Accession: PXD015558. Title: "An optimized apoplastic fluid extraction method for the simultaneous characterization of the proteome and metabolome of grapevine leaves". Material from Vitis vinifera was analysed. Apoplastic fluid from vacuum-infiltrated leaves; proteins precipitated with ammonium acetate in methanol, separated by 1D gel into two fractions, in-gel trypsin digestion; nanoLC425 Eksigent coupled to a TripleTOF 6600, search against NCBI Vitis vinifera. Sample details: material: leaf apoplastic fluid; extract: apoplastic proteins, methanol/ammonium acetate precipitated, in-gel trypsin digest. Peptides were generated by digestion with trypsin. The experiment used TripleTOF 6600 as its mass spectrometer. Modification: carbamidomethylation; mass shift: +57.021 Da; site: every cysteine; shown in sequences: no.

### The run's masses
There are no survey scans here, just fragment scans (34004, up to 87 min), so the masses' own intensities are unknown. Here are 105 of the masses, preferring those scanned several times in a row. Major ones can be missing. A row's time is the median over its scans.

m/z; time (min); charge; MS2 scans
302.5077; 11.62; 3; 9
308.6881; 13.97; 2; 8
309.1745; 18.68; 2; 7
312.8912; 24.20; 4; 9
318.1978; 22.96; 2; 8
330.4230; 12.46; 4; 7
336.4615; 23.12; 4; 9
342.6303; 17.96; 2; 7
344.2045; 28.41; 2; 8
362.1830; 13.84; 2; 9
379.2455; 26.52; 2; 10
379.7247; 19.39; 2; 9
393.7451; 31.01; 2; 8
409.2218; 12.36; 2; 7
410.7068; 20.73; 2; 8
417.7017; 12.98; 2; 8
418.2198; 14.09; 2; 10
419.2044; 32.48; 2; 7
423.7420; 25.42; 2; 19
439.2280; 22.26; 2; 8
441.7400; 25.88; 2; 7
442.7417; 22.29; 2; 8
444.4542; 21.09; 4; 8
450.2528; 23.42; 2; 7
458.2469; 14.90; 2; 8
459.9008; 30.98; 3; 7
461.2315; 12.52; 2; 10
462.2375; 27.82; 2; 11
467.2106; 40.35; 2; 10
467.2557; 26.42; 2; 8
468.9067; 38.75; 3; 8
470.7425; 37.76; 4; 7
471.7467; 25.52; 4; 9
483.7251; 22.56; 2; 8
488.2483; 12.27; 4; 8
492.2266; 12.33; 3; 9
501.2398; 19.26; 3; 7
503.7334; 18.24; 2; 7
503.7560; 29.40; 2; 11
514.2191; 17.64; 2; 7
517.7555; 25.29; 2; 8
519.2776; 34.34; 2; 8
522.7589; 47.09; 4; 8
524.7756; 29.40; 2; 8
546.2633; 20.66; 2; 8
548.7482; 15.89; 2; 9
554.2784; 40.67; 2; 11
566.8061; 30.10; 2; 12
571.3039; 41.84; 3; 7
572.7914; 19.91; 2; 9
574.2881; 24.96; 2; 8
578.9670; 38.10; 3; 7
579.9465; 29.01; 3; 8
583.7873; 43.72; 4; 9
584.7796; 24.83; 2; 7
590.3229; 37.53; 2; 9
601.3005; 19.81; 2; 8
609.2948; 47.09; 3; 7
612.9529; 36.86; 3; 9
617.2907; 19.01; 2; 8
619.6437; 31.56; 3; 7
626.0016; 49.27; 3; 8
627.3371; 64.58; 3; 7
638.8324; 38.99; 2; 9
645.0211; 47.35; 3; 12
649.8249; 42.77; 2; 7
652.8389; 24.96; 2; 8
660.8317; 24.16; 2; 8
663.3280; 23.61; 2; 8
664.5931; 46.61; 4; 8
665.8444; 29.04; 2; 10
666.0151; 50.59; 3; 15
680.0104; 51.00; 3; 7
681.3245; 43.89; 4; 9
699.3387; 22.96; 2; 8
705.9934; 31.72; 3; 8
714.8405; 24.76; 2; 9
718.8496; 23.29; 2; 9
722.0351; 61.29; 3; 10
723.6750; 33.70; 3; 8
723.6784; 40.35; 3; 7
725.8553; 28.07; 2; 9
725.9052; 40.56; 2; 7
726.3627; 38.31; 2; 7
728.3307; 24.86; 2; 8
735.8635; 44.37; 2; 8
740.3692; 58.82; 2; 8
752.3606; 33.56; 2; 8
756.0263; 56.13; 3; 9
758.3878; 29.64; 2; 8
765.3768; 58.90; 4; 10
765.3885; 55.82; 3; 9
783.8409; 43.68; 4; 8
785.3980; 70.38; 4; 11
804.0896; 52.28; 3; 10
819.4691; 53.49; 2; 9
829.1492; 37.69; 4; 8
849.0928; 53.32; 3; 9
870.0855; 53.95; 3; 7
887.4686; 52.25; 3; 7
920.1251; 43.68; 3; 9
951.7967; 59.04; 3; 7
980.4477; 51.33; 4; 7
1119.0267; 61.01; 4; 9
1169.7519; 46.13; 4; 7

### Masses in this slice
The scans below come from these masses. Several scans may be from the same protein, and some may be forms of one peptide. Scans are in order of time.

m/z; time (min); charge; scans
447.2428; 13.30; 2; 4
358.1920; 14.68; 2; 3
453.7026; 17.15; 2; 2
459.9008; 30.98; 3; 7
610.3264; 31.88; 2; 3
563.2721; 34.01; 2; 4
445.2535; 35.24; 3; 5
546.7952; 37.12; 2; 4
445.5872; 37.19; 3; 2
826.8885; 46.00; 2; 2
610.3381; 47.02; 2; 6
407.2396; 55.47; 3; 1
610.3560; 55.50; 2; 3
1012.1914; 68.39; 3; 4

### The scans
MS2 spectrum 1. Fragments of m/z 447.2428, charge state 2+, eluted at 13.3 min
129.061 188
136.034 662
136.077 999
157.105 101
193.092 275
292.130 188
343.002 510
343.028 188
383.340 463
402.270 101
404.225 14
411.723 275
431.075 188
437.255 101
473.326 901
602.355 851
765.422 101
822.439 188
Peak annotations: 402.270 is y3; 473.326 is y4; 602.355 is y5; 765.422 is y6; 822.439 is y7; 411.723 is y7^2+; 129.061 is b2; 292.130 is b3; 136.077 is immonium Y
Best match: AGYEAVRK (prob. 90%)
From: Putative glucan 1,3-beta-glucosidase A (exgA_1, A0A438FZM7)

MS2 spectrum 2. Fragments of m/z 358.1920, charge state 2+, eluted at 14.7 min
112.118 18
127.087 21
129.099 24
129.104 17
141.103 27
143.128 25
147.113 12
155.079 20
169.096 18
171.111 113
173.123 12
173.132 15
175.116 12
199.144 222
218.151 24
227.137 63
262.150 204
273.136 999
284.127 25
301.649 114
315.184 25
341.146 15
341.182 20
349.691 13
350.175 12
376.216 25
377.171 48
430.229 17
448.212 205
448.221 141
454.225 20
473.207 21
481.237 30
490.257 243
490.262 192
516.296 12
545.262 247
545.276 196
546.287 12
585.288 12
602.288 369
Peak annotations: 175.116 is y1; 262.150 is y2; 377.171 is y3; 448.212 is y4; 545.262 is y5; 273.136 is y5^2+; 602.288 is y6; 301.649 is y6^2+; 171.111 is b2; 454.225 is b5; 127.087 is internal GP-CO; 141.103 is internal PA-CO; 155.079 is internal GP; 169.096 is internal PA; 284.127 is internal PAD; 341.146 is internal GPAD
Best match: LGPADSR (prob. 95%)
From: Putative glucan 1,3-beta-glucosidase A (exgA_1, A0A438FZM7)

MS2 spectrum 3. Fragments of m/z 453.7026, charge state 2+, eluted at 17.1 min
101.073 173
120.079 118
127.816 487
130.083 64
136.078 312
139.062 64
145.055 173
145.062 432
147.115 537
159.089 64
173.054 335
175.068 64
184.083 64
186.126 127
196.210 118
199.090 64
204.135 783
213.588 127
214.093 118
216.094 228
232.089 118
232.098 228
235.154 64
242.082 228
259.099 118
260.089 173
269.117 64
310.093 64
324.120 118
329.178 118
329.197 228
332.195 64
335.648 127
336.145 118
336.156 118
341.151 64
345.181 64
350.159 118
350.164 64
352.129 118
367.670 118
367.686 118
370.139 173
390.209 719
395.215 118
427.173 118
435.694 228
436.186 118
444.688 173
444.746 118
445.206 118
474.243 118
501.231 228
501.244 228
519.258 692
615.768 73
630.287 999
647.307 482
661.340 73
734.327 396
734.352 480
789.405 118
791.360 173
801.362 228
Peak annotations: 147.115 is y1; 204.135 is y2; 390.209 is y3; 519.258 is y4; 647.307 is y5; 734.352 is y6; 367.670 is y6^2+; 791.360 is y7; 173.054 is b2; 260.089 is b3; 130.083 is y1-NH3; 186.126 is y2-H2O; 501.244 is y4-H2O; 630.287 is y5-NH3; 242.082 is b3-H2O; 370.139 is b4-H2O; 145.062 is a2; 232.089 is a3; 444.688 is p-H2O^2+; 216.094 is internal SQ; 101.073 is immonium Q
Best match: DGSQEWGK (prob. 99%)
From: Putative glucan 1,3-beta-glucosidase A (exgA_1, A0A438FZM7)

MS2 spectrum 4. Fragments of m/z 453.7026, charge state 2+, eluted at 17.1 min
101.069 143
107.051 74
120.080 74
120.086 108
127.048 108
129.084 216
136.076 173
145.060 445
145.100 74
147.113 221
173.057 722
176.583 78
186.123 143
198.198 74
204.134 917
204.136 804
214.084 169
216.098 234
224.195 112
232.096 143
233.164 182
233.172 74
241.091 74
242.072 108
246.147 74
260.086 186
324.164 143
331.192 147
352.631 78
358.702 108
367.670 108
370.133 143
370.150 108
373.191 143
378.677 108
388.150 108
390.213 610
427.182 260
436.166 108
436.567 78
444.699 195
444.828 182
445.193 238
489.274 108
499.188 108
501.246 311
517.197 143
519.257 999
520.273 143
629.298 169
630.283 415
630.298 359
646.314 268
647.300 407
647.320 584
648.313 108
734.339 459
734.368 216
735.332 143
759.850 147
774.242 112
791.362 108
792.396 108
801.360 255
The same precursor as scan 3 and at about the same time. Recurring here: that scan's y1, y2, y3, y4, y5, y6, y6^2+ and y7.
Peak annotations: 147.113 is y1; 204.134 is y2; 390.213 is y3; 519.257 is y4; 647.320 is y5; 324.164 is y5^2+; 734.339 is y6; 367.670 is y6^2+; 791.362 is y7; 173.057 is b2; 260.086 is b3; 388.150 is b4; 517.197 is b5; 186.123 is y2-H2O; 373.191 is y3-NH3; 501.246 is y4-H2O; 629.298 is y5-H2O; 630.283 is y5-NH3; 242.072 is b3-H2O; 370.133 is b4-H2O; 499.188 is b5-H2O; 145.060 is a2; 232.096 is a3; 444.699 is p-H2O^2+; 445.193 is p-NH3^2+; 216.098 is internal SQ; 101.069 is immonium Q; 648.313 is y5 13C; 735.332 is y6 13C
Best match: DGSQEWGK (prob. 99%)
From: Putative glucan 1,3-beta-glucosidase A (exgA_1, A0A438FZM7)

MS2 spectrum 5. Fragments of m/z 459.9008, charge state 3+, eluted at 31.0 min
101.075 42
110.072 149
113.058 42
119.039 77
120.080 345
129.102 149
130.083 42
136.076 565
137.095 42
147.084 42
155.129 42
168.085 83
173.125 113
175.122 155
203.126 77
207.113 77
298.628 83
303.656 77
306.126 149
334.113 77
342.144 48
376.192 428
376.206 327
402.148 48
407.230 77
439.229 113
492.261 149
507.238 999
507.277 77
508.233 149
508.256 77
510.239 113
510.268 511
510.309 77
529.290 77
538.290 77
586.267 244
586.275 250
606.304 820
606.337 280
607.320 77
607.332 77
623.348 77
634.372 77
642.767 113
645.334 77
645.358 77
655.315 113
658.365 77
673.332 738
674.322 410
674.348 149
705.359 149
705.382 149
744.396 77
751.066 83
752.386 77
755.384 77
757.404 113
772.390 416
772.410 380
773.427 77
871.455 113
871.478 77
Peak annotations: 175.122 is y1; 376.192 is y3; 507.238 is y4; 606.304 is y5; 303.656 is y5^2+; 705.382 is y6; 439.229 is b4; 510.268 is b5; 673.332 is b6; 772.390 is b7; 871.478 is b8; 492.261 is b5-H2O; 655.315 is b6-H2O; 645.334 is a6; 744.396 is a7; 110.072 is immonium H; 136.076 is immonium Y; 508.233 is y4 13C
Best match: HSLTAYVVMSNR (prob. 85%)
From: Putative glucan 1,3-beta-glucosidase A (exgA_1, A0A438FZM7)

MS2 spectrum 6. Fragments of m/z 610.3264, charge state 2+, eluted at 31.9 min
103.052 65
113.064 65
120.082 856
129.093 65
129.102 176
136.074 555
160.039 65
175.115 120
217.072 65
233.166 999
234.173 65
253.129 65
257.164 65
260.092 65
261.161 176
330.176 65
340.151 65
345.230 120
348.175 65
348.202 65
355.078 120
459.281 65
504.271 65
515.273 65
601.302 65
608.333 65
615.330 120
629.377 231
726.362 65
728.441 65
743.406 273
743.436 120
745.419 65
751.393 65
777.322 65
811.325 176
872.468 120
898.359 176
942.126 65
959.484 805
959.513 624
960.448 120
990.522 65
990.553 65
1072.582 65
Peak annotations: 175.115 is y1; 345.230 is y3; 459.281 is y4; 629.377 is y6; 743.406 is y7; 872.468 is y8; 959.484 is y9; 1072.582 is y10; 261.161 is b2; 348.202 is b3; 257.164 is y2-NH3; 726.362 is y7-NH3; 330.176 is b3-H2O; 233.166 is a2; 601.302 is p-H2O^2+; 120.082 is immonium F; 234.173 is a2 13C
Best match: FISENGLNAVR (prob. 99%)
From: Putative glucan 1,3-beta-glucosidase A (exgA_1, A0A438FZM7)

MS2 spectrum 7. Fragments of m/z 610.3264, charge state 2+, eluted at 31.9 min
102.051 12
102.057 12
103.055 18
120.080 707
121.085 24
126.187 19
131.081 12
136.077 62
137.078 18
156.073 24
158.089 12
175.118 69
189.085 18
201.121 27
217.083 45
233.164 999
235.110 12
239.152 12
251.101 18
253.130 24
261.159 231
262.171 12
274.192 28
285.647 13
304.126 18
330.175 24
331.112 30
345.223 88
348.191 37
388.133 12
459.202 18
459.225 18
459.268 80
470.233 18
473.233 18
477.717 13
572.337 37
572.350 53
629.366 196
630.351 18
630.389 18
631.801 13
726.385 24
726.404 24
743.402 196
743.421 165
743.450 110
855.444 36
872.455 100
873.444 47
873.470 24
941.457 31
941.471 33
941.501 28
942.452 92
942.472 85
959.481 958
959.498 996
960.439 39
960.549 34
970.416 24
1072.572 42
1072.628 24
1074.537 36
Same precursor as scan 6 and at about the same time. The peaks in common include that scan's b2, y1, y3, y6, y7, y8, y9 and y10.
Peak annotations: 175.118 is y1; 274.192 is y2; 345.223 is y3; 459.268 is y4; 572.350 is y5; 629.366 is y6; 743.421 is y7; 872.455 is y8; 959.498 is y9; 1072.572 is y10; 261.159 is b2; 348.191 is b3; 158.089 is y1-NH3; 726.385 is y7-NH3; 855.444 is y8-NH3; 941.471 is y9-H2O; 942.472 is y9-NH3; 330.175 is b3-H2O; 459.225 is b4-H2O; 233.164 is a2; 189.085 is internal SE-CO; 201.121 is internal IS; 217.083 is internal SE; 102.057 is immonium E; 120.080 is immonium F; 121.085 is immonium F 13C; 873.444 is y8 13C; 873.470 is y8 13C
Best match: FISENGLNAVR (prob. 99%)
From: Putative glucan 1,3-beta-glucosidase A (exgA_1, A0A438FZM7)

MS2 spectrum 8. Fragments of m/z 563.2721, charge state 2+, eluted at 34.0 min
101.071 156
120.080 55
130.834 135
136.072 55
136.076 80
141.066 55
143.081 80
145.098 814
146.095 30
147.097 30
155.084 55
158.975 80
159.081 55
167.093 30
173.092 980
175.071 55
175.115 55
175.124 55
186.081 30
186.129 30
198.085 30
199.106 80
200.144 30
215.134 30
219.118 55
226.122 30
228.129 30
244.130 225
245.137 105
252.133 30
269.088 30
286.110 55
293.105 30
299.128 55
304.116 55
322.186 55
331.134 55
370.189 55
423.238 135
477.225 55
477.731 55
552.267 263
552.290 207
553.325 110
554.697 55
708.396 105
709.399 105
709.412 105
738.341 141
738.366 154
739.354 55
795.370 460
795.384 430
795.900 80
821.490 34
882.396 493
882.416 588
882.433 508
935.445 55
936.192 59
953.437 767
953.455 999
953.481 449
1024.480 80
Peak annotations: 175.115 is y1; 322.186 is y2; 423.238 is y3; 552.267 is y4; 738.366 is y5; 795.384 is y6; 882.416 is y7; 953.455 is y8; 477.225 is y8^2+; 1024.480 is y9; 173.092 is b2; 244.130 is b3; 935.445 is y8-H2O; 155.084 is b2-H2O; 226.122 is b3-H2O; 145.098 is a2; 143.081 is internal AA; 120.080 is immonium F; 477.731 is y8^2+ 13C
Best match: TAASGWETFR (prob. 99%)
From: Putative glucan 1,3-beta-glucosidase A (exgA_1, A0A438FZM7)

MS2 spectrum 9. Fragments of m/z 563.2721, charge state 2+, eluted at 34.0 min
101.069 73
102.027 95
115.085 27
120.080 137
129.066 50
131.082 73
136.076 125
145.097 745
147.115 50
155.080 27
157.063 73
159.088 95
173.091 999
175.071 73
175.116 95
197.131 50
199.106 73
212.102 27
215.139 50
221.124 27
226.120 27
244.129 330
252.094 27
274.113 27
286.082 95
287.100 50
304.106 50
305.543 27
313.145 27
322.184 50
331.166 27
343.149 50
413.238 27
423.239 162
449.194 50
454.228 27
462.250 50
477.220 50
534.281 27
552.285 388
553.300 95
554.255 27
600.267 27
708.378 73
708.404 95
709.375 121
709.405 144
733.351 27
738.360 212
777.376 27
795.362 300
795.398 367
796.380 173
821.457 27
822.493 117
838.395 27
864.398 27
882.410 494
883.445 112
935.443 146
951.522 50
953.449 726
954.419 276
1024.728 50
Same precursor as scan 8 and at about the same time. Shared peaks include that scan's b3, y1, y2, y3, y5, y7, y8 and y8^2+.
Peak annotations: 175.116 is y1; 322.184 is y2; 423.239 is y3; 552.285 is y4; 738.360 is y5; 795.362 is y6; 882.410 is y7; 953.449 is y8; 477.220 is y8^2+; 173.091 is b2; 244.129 is b3; 331.166 is b4; 534.281 is y4-H2O; 777.376 is y6-H2O; 864.398 is y7-H2O; 935.443 is y8-H2O; 155.080 is b2-H2O; 226.120 is b3-H2O; 313.145 is b4-H2O; 145.097 is a2; 554.255 is p-H2O^2+; 120.080 is immonium F
Best match: TAASGWETFR (prob. 99%)
From: Putative glucan 1,3-beta-glucosidase A (exgA_1, A0A438FZM7)

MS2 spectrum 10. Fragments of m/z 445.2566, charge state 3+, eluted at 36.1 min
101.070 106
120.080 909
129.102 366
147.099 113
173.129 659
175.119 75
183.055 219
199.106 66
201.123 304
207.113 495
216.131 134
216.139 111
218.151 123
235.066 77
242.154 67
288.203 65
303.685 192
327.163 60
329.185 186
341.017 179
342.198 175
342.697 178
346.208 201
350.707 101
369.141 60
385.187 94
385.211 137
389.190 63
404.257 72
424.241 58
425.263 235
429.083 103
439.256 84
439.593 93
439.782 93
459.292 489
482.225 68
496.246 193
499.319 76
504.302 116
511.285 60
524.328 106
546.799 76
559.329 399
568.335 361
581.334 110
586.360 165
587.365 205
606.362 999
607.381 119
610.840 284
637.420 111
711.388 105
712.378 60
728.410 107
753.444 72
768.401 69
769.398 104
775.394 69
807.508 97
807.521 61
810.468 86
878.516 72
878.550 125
Peak annotations: 218.151 is y2; 346.208 is y3; 459.292 is y4; 606.362 is y5; 303.685 is y5^2+; 753.444 is y6; 810.468 is y7; 511.285 is y9^2+; 546.799 is y10^2+; 610.840 is y11^2+; 524.328 is b5; 581.334 is b6; 728.410 is b7; 129.102 is y1-H2O; 201.123 is y2-NH3; 329.185 is y3-NH3; 711.388 is b7-NH3; 439.256 is p-H2O^3+; 439.593 is p-NH3^3+; 242.154 is internal LQ; 101.070 is immonium Q; 120.080 is immonium F
Best match: IKAPNGFFLQAK (prob. 90%)
From: Putative glucan 1,3-beta-glucosidase A (exgA_1, A0A438FZM7)
Another precursor seems to contribute: TVQEAGLLVHLR [z=3] - 175.119 is y1; 288.203 is y2; 425.263 is y3; 637.420 is y5; 807.521 is y7; 878.550 is y8

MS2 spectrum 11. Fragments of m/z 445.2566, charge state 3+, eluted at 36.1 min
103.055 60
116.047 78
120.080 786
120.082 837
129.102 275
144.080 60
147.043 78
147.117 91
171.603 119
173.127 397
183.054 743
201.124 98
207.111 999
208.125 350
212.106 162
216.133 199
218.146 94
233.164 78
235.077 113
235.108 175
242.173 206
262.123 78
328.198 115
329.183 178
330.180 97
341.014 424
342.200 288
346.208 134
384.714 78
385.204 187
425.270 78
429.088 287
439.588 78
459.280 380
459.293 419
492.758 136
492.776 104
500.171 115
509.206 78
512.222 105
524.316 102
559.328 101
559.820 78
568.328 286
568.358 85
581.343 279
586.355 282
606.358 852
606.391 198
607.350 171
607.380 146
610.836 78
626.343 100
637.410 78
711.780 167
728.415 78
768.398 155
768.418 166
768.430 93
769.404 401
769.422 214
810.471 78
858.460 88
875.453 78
Same precursor as scan 10 and at about the same time. The peaks in common include that scan's b6, b7, y2, y3, y4, y5, y7 and y11^2+.
Peak annotations: 147.117 is y1; 218.146 is y2; 346.208 is y3; 459.293 is y4; 606.358 is y5; 810.471 is y7; 610.836 is y11^2+; 524.316 is b5; 581.343 is b6; 728.415 is b7; 875.453 is b8; 129.102 is y1-H2O; 201.124 is y2-NH3; 328.198 is y3-H2O; 329.183 is y3-NH3; 858.460 is b8-NH3; 439.588 is p-NH3^3+; 120.080 is immonium F
Best match: IKAPNGFFLQAK (prob. 90%)
From: Putative glucan 1,3-beta-glucosidase A (exgA_1, A0A438FZM7)

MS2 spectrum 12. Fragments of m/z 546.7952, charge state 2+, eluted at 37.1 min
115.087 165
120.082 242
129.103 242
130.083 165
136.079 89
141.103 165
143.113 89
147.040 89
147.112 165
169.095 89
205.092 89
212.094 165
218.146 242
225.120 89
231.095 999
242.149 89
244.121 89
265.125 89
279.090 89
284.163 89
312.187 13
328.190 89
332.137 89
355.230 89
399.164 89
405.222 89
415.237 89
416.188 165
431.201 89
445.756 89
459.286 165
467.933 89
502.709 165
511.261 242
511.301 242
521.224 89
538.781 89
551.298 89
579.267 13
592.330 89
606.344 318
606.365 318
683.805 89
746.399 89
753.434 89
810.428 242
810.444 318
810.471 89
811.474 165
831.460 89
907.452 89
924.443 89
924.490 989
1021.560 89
Against scan 10, the neutral mass is about 241.17 Da lighter. The peaks in common include that scan's y2, y4, y5 and y6.
Peak annotations: 147.112 is y1; 218.146 is y2; 459.286 is y4; 606.365 is y5; 753.434 is y6; 810.444 is y7; 924.490 is y8; 1021.560 is y9; 511.261 is y9^2+; 169.095 is b2; 129.103 is y1-H2O; 130.083 is y1-NH3; 328.190 is y3-H2O; 907.452 is y8-NH3; 265.125 is b3-H2O; 141.103 is a2; 416.188 is internal PNGF; 120.082 is immonium F
Best match: APNGFFLQAK (prob. 99%)
From: Putative glucan 1,3-beta-glucosidase A (exgA_1, A0A438FZM7)

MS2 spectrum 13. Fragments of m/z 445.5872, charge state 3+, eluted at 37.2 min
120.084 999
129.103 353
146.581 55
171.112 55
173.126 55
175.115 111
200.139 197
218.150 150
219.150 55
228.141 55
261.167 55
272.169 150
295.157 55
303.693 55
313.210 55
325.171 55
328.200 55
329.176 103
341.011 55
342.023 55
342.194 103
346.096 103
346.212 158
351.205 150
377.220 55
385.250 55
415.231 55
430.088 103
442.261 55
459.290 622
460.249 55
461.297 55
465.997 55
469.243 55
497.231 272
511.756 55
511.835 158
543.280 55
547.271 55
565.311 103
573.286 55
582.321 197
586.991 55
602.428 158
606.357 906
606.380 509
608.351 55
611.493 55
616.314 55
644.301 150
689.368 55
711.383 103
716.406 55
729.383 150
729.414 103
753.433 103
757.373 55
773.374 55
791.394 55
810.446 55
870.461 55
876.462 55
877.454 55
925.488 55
Against scan 10, this peptide measures about 0.99 Da heavier. Shared peaks include scan 10's y2, y3, y4, y5, y5^2+ and y6. Moved by the same mass: scan 10's b6 to 582.321.
Peak annotations: 218.150 is y2; 346.212 is y3; 459.290 is y4; 606.357 is y5; 303.693 is y5^2+; 753.433 is y6; 377.220 is y6^2+; 810.446 is y7; 925.488 is y8; 511.756 is y9^2+; 547.271 is y10^2+; 582.321 is b6; 729.383 is b7; 876.462 is b8; 129.103 is y1-H2O; 200.139 is y2-H2O; 328.200 is y3-H2O; 329.176 is y3-NH3; 442.261 is y4-NH3; 565.311 is b6-NH3; 711.383 is b7-H2O; 460.249 is internal FLQA; 120.084 is immonium F; 219.150 is y2 13C; 877.454 is b8 13C
Best match: IKAPN[Deamidated]GFFLQAK (prob. 95%)
From: Putative glucan 1,3-beta-glucosidase A (exgA_1, A0A438FZM7)

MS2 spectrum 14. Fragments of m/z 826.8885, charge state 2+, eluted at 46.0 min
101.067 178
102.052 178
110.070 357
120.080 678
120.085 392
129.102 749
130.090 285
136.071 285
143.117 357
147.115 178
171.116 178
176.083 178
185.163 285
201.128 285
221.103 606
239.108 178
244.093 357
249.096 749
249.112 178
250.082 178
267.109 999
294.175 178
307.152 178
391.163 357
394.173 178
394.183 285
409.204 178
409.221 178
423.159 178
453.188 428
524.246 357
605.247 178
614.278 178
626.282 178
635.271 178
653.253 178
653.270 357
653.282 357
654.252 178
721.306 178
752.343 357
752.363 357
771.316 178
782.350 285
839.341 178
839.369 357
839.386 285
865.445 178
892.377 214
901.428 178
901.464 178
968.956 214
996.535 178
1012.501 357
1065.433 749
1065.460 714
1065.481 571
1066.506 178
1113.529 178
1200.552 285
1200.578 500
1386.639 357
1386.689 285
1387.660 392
Peak annotations: 147.115 is y1; 294.175 is y2; 409.204 is y3; 524.246 is y4; 653.282 is y5; 752.343 is y6; 865.445 is y7; 1012.501 is y8; 1113.529 is y9; 1200.578 is y10; 1386.639 is y11; 267.109 is b2; 453.188 is b3; 901.428 is b7; 129.102 is y1-H2O; 130.090 is y1-NH3; 635.271 is y5-H2O; 249.096 is b2-H2O; 102.052 is a1; 239.108 is a2; 110.070 is immonium H; 120.080 is immonium F; 1387.660 is y11 13C
Best match: EHWSTFIVEDDFK (prob. 99%)
From: Putative glucan 1,3-beta-glucosidase A (exgA_1, A0A438FZM7)

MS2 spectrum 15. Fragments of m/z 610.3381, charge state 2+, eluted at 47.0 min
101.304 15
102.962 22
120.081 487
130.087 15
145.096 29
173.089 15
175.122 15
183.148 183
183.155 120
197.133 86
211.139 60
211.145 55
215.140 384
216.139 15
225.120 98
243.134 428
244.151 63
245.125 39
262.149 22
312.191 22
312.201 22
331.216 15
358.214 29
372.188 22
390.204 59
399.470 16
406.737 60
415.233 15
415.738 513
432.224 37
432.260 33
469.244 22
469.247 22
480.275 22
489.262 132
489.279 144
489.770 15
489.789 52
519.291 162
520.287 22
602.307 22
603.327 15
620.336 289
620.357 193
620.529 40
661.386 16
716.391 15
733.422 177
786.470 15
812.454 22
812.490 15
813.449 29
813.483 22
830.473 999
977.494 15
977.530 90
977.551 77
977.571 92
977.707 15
Peak annotations: 175.122 is y1; 262.149 is y2; 432.260 is y4; 519.291 is y5; 620.336 is y6; 733.422 is y7; 830.473 is y8; 415.738 is y8^2+; 977.551 is y9; 489.279 is y9^2+; 243.134 is b2; 390.204 is b3; 245.125 is y2-NH3; 358.214 is y3-NH3; 415.233 is y4-NH3; 603.327 is y6-NH3; 716.391 is y7-NH3; 812.454 is y8-H2O; 813.449 is y8-NH3; 406.737 is y8-H2O^2+; 480.275 is y9-H2O^2+; 225.120 is b2-H2O; 372.188 is b3-H2O; 469.244 is b4-H2O; 215.140 is a2; 183.148 is internal PL-CO; 211.145 is internal PL; 312.191 is internal PLT; 120.081 is immonium F; 216.139 is a2 13C; 489.789 is y9^2+ 13C; 520.287 is y5 13C
Best match: ELFPLTSGLSR (prob. 99%)
From: Putative glucan 1,3-beta-glucosidase A (exgA_1, A0A438FZM7)

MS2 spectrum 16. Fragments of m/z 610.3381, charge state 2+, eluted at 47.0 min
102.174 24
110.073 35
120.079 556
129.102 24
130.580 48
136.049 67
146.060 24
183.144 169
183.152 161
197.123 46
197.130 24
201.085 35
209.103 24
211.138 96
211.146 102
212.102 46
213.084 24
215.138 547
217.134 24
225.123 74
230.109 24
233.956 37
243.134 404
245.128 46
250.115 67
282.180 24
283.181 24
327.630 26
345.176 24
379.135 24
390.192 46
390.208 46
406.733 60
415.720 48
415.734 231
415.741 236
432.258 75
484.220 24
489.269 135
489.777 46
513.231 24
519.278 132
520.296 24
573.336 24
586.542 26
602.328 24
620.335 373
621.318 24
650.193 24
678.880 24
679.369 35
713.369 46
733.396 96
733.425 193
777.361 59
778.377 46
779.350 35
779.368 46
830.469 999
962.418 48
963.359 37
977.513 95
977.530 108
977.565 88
Same precursor as scan 15 and at about the same time. Shared peaks include scan 15's y4, y5, y6, y7, y8, y8^2+, y9 and y9^2+.
Peak annotations: 432.258 is y4; 519.278 is y5; 620.335 is y6; 733.425 is y7; 830.469 is y8; 415.741 is y8^2+; 977.530 is y9; 489.269 is y9^2+; 243.134 is b2; 390.208 is b3; 245.128 is y2-NH3; 602.328 is y6-H2O; 406.733 is y8-H2O^2+; 225.123 is b2-H2O; 215.138 is a2; 183.152 is internal PL-CO; 211.146 is internal PL; 345.176 is internal SGLS; 120.079 is immonium F; 489.777 is y9^2+ 13C
Best match: ELFPLTSGLSR (prob. 99%)
From: Putative glucan 1,3-beta-glucosidase A (exgA_1, A0A438FZM7)

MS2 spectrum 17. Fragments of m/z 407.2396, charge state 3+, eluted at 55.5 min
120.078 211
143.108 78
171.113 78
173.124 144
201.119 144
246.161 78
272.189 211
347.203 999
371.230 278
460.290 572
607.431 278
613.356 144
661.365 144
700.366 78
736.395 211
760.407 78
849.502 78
Peak annotations: 246.161 is y2; 347.203 is y3; 460.290 is y4; 736.395 is y6; 849.502 is y7; 201.119 is b2; 371.230 is b4; 613.356 is b6; 760.407 is b7; 173.124 is a2; 171.113 is internal VA; 120.078 is immonium F
Best match: TVAVIEFLTAR (prob. 99%)
From: Putative glucan 1,3-beta-glucosidase A (exgA_1, A0A438FZM7)

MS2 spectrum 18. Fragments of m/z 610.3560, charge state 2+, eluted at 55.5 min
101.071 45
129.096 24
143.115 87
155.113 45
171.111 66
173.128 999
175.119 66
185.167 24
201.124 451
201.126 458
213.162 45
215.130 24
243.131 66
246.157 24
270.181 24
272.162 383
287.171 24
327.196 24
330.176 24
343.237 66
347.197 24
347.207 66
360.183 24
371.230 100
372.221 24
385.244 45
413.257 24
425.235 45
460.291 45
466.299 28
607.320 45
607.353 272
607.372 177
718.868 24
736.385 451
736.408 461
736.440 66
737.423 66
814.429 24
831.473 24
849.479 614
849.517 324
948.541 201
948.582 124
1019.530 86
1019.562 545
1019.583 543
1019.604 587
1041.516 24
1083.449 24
The same neutral mass as scan 17, in a different charge state and at about the same time. Shared peaks include scan 17's b2, b4, y2, y3, y4 and y6.
Peak annotations: 175.119 is y1; 246.157 is y2; 347.207 is y3; 460.291 is y4; 607.353 is y5; 736.408 is y6; 849.479 is y7; 425.235 is y7^2+; 948.541 is y8; 1019.583 is y9; 201.124 is b2; 272.162 is b3; 371.230 is b4; 330.176 is y3-NH3; 360.183 is y6-NH3^2+; 831.473 is y7-H2O; 466.299 is b5-H2O; 173.128 is a2; 343.237 is a4; 143.115 is internal VA-CO; 171.111 is internal VA; 185.167 is internal VI-CO; 213.162 is internal VI; 243.131 is internal IE; 270.181 is internal VAV; 737.423 is y6 13C
Best match: TVAVIEFLTAR (prob. 99%)
From: Putative glucan 1,3-beta-glucosidase A (exgA_1, A0A438FZM7)

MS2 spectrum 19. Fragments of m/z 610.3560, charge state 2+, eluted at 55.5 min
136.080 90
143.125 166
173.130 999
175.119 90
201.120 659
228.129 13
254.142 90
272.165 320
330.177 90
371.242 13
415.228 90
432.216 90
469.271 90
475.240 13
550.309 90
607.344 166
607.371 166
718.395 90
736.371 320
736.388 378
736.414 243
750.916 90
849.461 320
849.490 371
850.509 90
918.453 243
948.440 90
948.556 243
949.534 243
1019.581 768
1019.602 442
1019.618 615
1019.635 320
The same precursor as scan 18 and at about the same time. The peaks in common include scan 18's b2, b3, y1, y5, y7, y8 and y9.
Peak annotations: 175.119 is y1; 607.344 is y5; 736.388 is y6; 849.490 is y7; 948.556 is y8; 1019.581 is y9; 201.120 is b2; 272.165 is b3; 371.242 is b4; 330.177 is y3-NH3; 718.395 is y6-H2O; 254.142 is b3-H2O; 173.130 is a2
Best match: TVAVIEFLTAR (prob. 99%)
From: Putative glucan 1,3-beta-glucosidase A (exgA_1, A0A438FZM7)

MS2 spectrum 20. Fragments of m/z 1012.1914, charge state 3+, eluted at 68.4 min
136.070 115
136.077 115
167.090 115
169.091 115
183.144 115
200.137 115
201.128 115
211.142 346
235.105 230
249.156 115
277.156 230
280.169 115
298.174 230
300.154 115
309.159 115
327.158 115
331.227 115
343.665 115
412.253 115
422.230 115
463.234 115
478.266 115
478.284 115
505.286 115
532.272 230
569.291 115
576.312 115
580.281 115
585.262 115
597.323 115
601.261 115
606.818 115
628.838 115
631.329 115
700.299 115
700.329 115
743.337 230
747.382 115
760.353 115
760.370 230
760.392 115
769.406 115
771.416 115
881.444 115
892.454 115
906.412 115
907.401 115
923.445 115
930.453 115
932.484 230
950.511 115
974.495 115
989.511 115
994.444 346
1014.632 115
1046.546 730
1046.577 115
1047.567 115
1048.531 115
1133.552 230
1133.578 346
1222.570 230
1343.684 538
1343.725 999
Peak annotations: 478.266 is y4; 892.454 is y8; 1046.546 is y10; 1133.578 is y11; 1343.725 is y13; 1343.684 is y25^2+; 235.105 is b2; 760.370 is b7; 923.445 is b8; 994.444 is b9; 1222.570 is b11; 932.484 is y9-NH3; 1047.567 is y20-H2O^2+; 743.337 is b7-NH3; 906.412 is b8-NH3; 183.144 is internal PL-CO; 211.142 is internal PL; 249.156 is internal LY-CO; 277.156 is internal LY; 298.174 is internal PSL; 300.154 is internal AVE; 327.158 is internal PGAT; 532.272 is internal PSLYA; 569.291 is internal PGATLE; 136.077 is immonium Y; 907.401 is b8-NH3 13C
Best match: YANNPSLYAVELINEPLSPGATLEMVTK (prob. 90%)
From: Putative glucan 1,3-beta-glucosidase A (exgA_1, A0A438FZM7)

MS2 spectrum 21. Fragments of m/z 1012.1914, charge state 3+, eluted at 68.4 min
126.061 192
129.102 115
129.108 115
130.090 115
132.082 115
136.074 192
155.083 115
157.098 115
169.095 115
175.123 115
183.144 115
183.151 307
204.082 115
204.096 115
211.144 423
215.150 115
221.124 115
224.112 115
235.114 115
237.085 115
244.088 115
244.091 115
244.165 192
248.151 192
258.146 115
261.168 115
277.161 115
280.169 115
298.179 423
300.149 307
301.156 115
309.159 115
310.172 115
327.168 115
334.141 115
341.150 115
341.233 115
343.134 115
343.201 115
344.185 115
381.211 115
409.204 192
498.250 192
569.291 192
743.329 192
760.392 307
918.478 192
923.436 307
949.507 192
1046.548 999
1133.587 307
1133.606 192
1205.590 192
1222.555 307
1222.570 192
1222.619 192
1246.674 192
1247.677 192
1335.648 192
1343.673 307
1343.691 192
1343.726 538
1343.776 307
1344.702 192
Same precursor as scan 20 and at about the same time. Shared peaks include scan 20's b8, b11, y10, y11, y13 and y25^2+.
Peak annotations: 248.151 is y2; 949.507 is y9; 1046.548 is y10; 1133.587 is y11; 1246.674 is y12; 1343.726 is y13; 1343.691 is y25^2+; 235.114 is b2; 760.392 is b7; 923.436 is b8; 1222.570 is b11; 1335.648 is b12; 129.102 is y1-H2O; 130.090 is y1-NH3; 743.329 is b7-NH3; 1205.590 is b11-NH3; 280.169 is internal PSL-H2O; 298.179 is internal PSL; 327.168 is internal PGAT; 341.150 is internal NEP; 343.201 is internal GATL; 344.185 is internal TLE; 569.291 is internal PGATLE; 136.074 is immonium Y; 1247.677 is y12 13C
Best match: YANNPSLYAVELINEPLSPGATLEMVTK (prob. 90%)
From: Putative glucan 1,3-beta-glucosidase A (exgA_1, A0A438FZM7)

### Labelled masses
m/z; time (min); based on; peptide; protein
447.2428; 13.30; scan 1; AGYEAVRK; Putative glucan 1,3-beta-glucosidase A (A0A438FZM7)
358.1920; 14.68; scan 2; LGPADSR; Putative glucan 1,3-beta-glucosidase A (A0A438FZM7)
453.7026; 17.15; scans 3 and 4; DGSQEWGK; Putative glucan 1,3-beta-glucosidase A (A0A438FZM7)
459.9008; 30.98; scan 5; HSLTAYVVMSNR; Putative glucan 1,3-beta-glucosidase A (A0A438FZM7)
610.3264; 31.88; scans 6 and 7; FISENGLNAVR; Putative glucan 1,3-beta-glucosidase A (A0A438FZM7)
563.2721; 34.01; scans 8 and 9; TAASGWETFR; Putative glucan 1,3-beta-glucosidase A (A0A438FZM7)
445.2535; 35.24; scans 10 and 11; IKAPNGFFLQAK; Putative glucan 1,3-beta-glucosidase A (A0A438FZM7)
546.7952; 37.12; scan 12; APNGFFLQAK; Putative glucan 1,3-beta-glucosidase A (A0A438FZM7)
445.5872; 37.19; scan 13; IKAPN[Deamidated]GFFLQAK; Putative glucan 1,3-beta-glucosidase A (A0A438FZM7)
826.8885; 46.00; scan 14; EHWSTFIVEDDFK; Putative glucan 1,3-beta-glucosidase A (A0A438FZM7)
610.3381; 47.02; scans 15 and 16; ELFPLTSGLSR; Putative glucan 1,3-beta-glucosidase A (A0A438FZM7)
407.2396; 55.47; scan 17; TVAVIEFLTAR; Putative glucan 1,3-beta-glucosidase A (A0A438FZM7)
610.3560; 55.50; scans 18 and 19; TVAVIEFLTAR; Putative glucan 1,3-beta-glucosidase A (A0A438FZM7)
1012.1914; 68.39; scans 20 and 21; YANNPSLYAVELINEPLSPGATLEMVTK; Putative glucan 1,3-beta-glucosidase A (A0A438FZM7)

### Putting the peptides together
- Scans 1, 2, 3, 4, 5, 6, 7, 8, 9, 10, 11, 12, 13, 14, 15, 16, 17, 18, 19, 20 and 21: 12 peptides of Putative glucan 1,3-beta-glucosidase A (exgA_1, A0A438FZM7). These scans cover residues 94-103, 160-171, 223-246, 306-313, 321-359 and 363-400 of its 508 residues.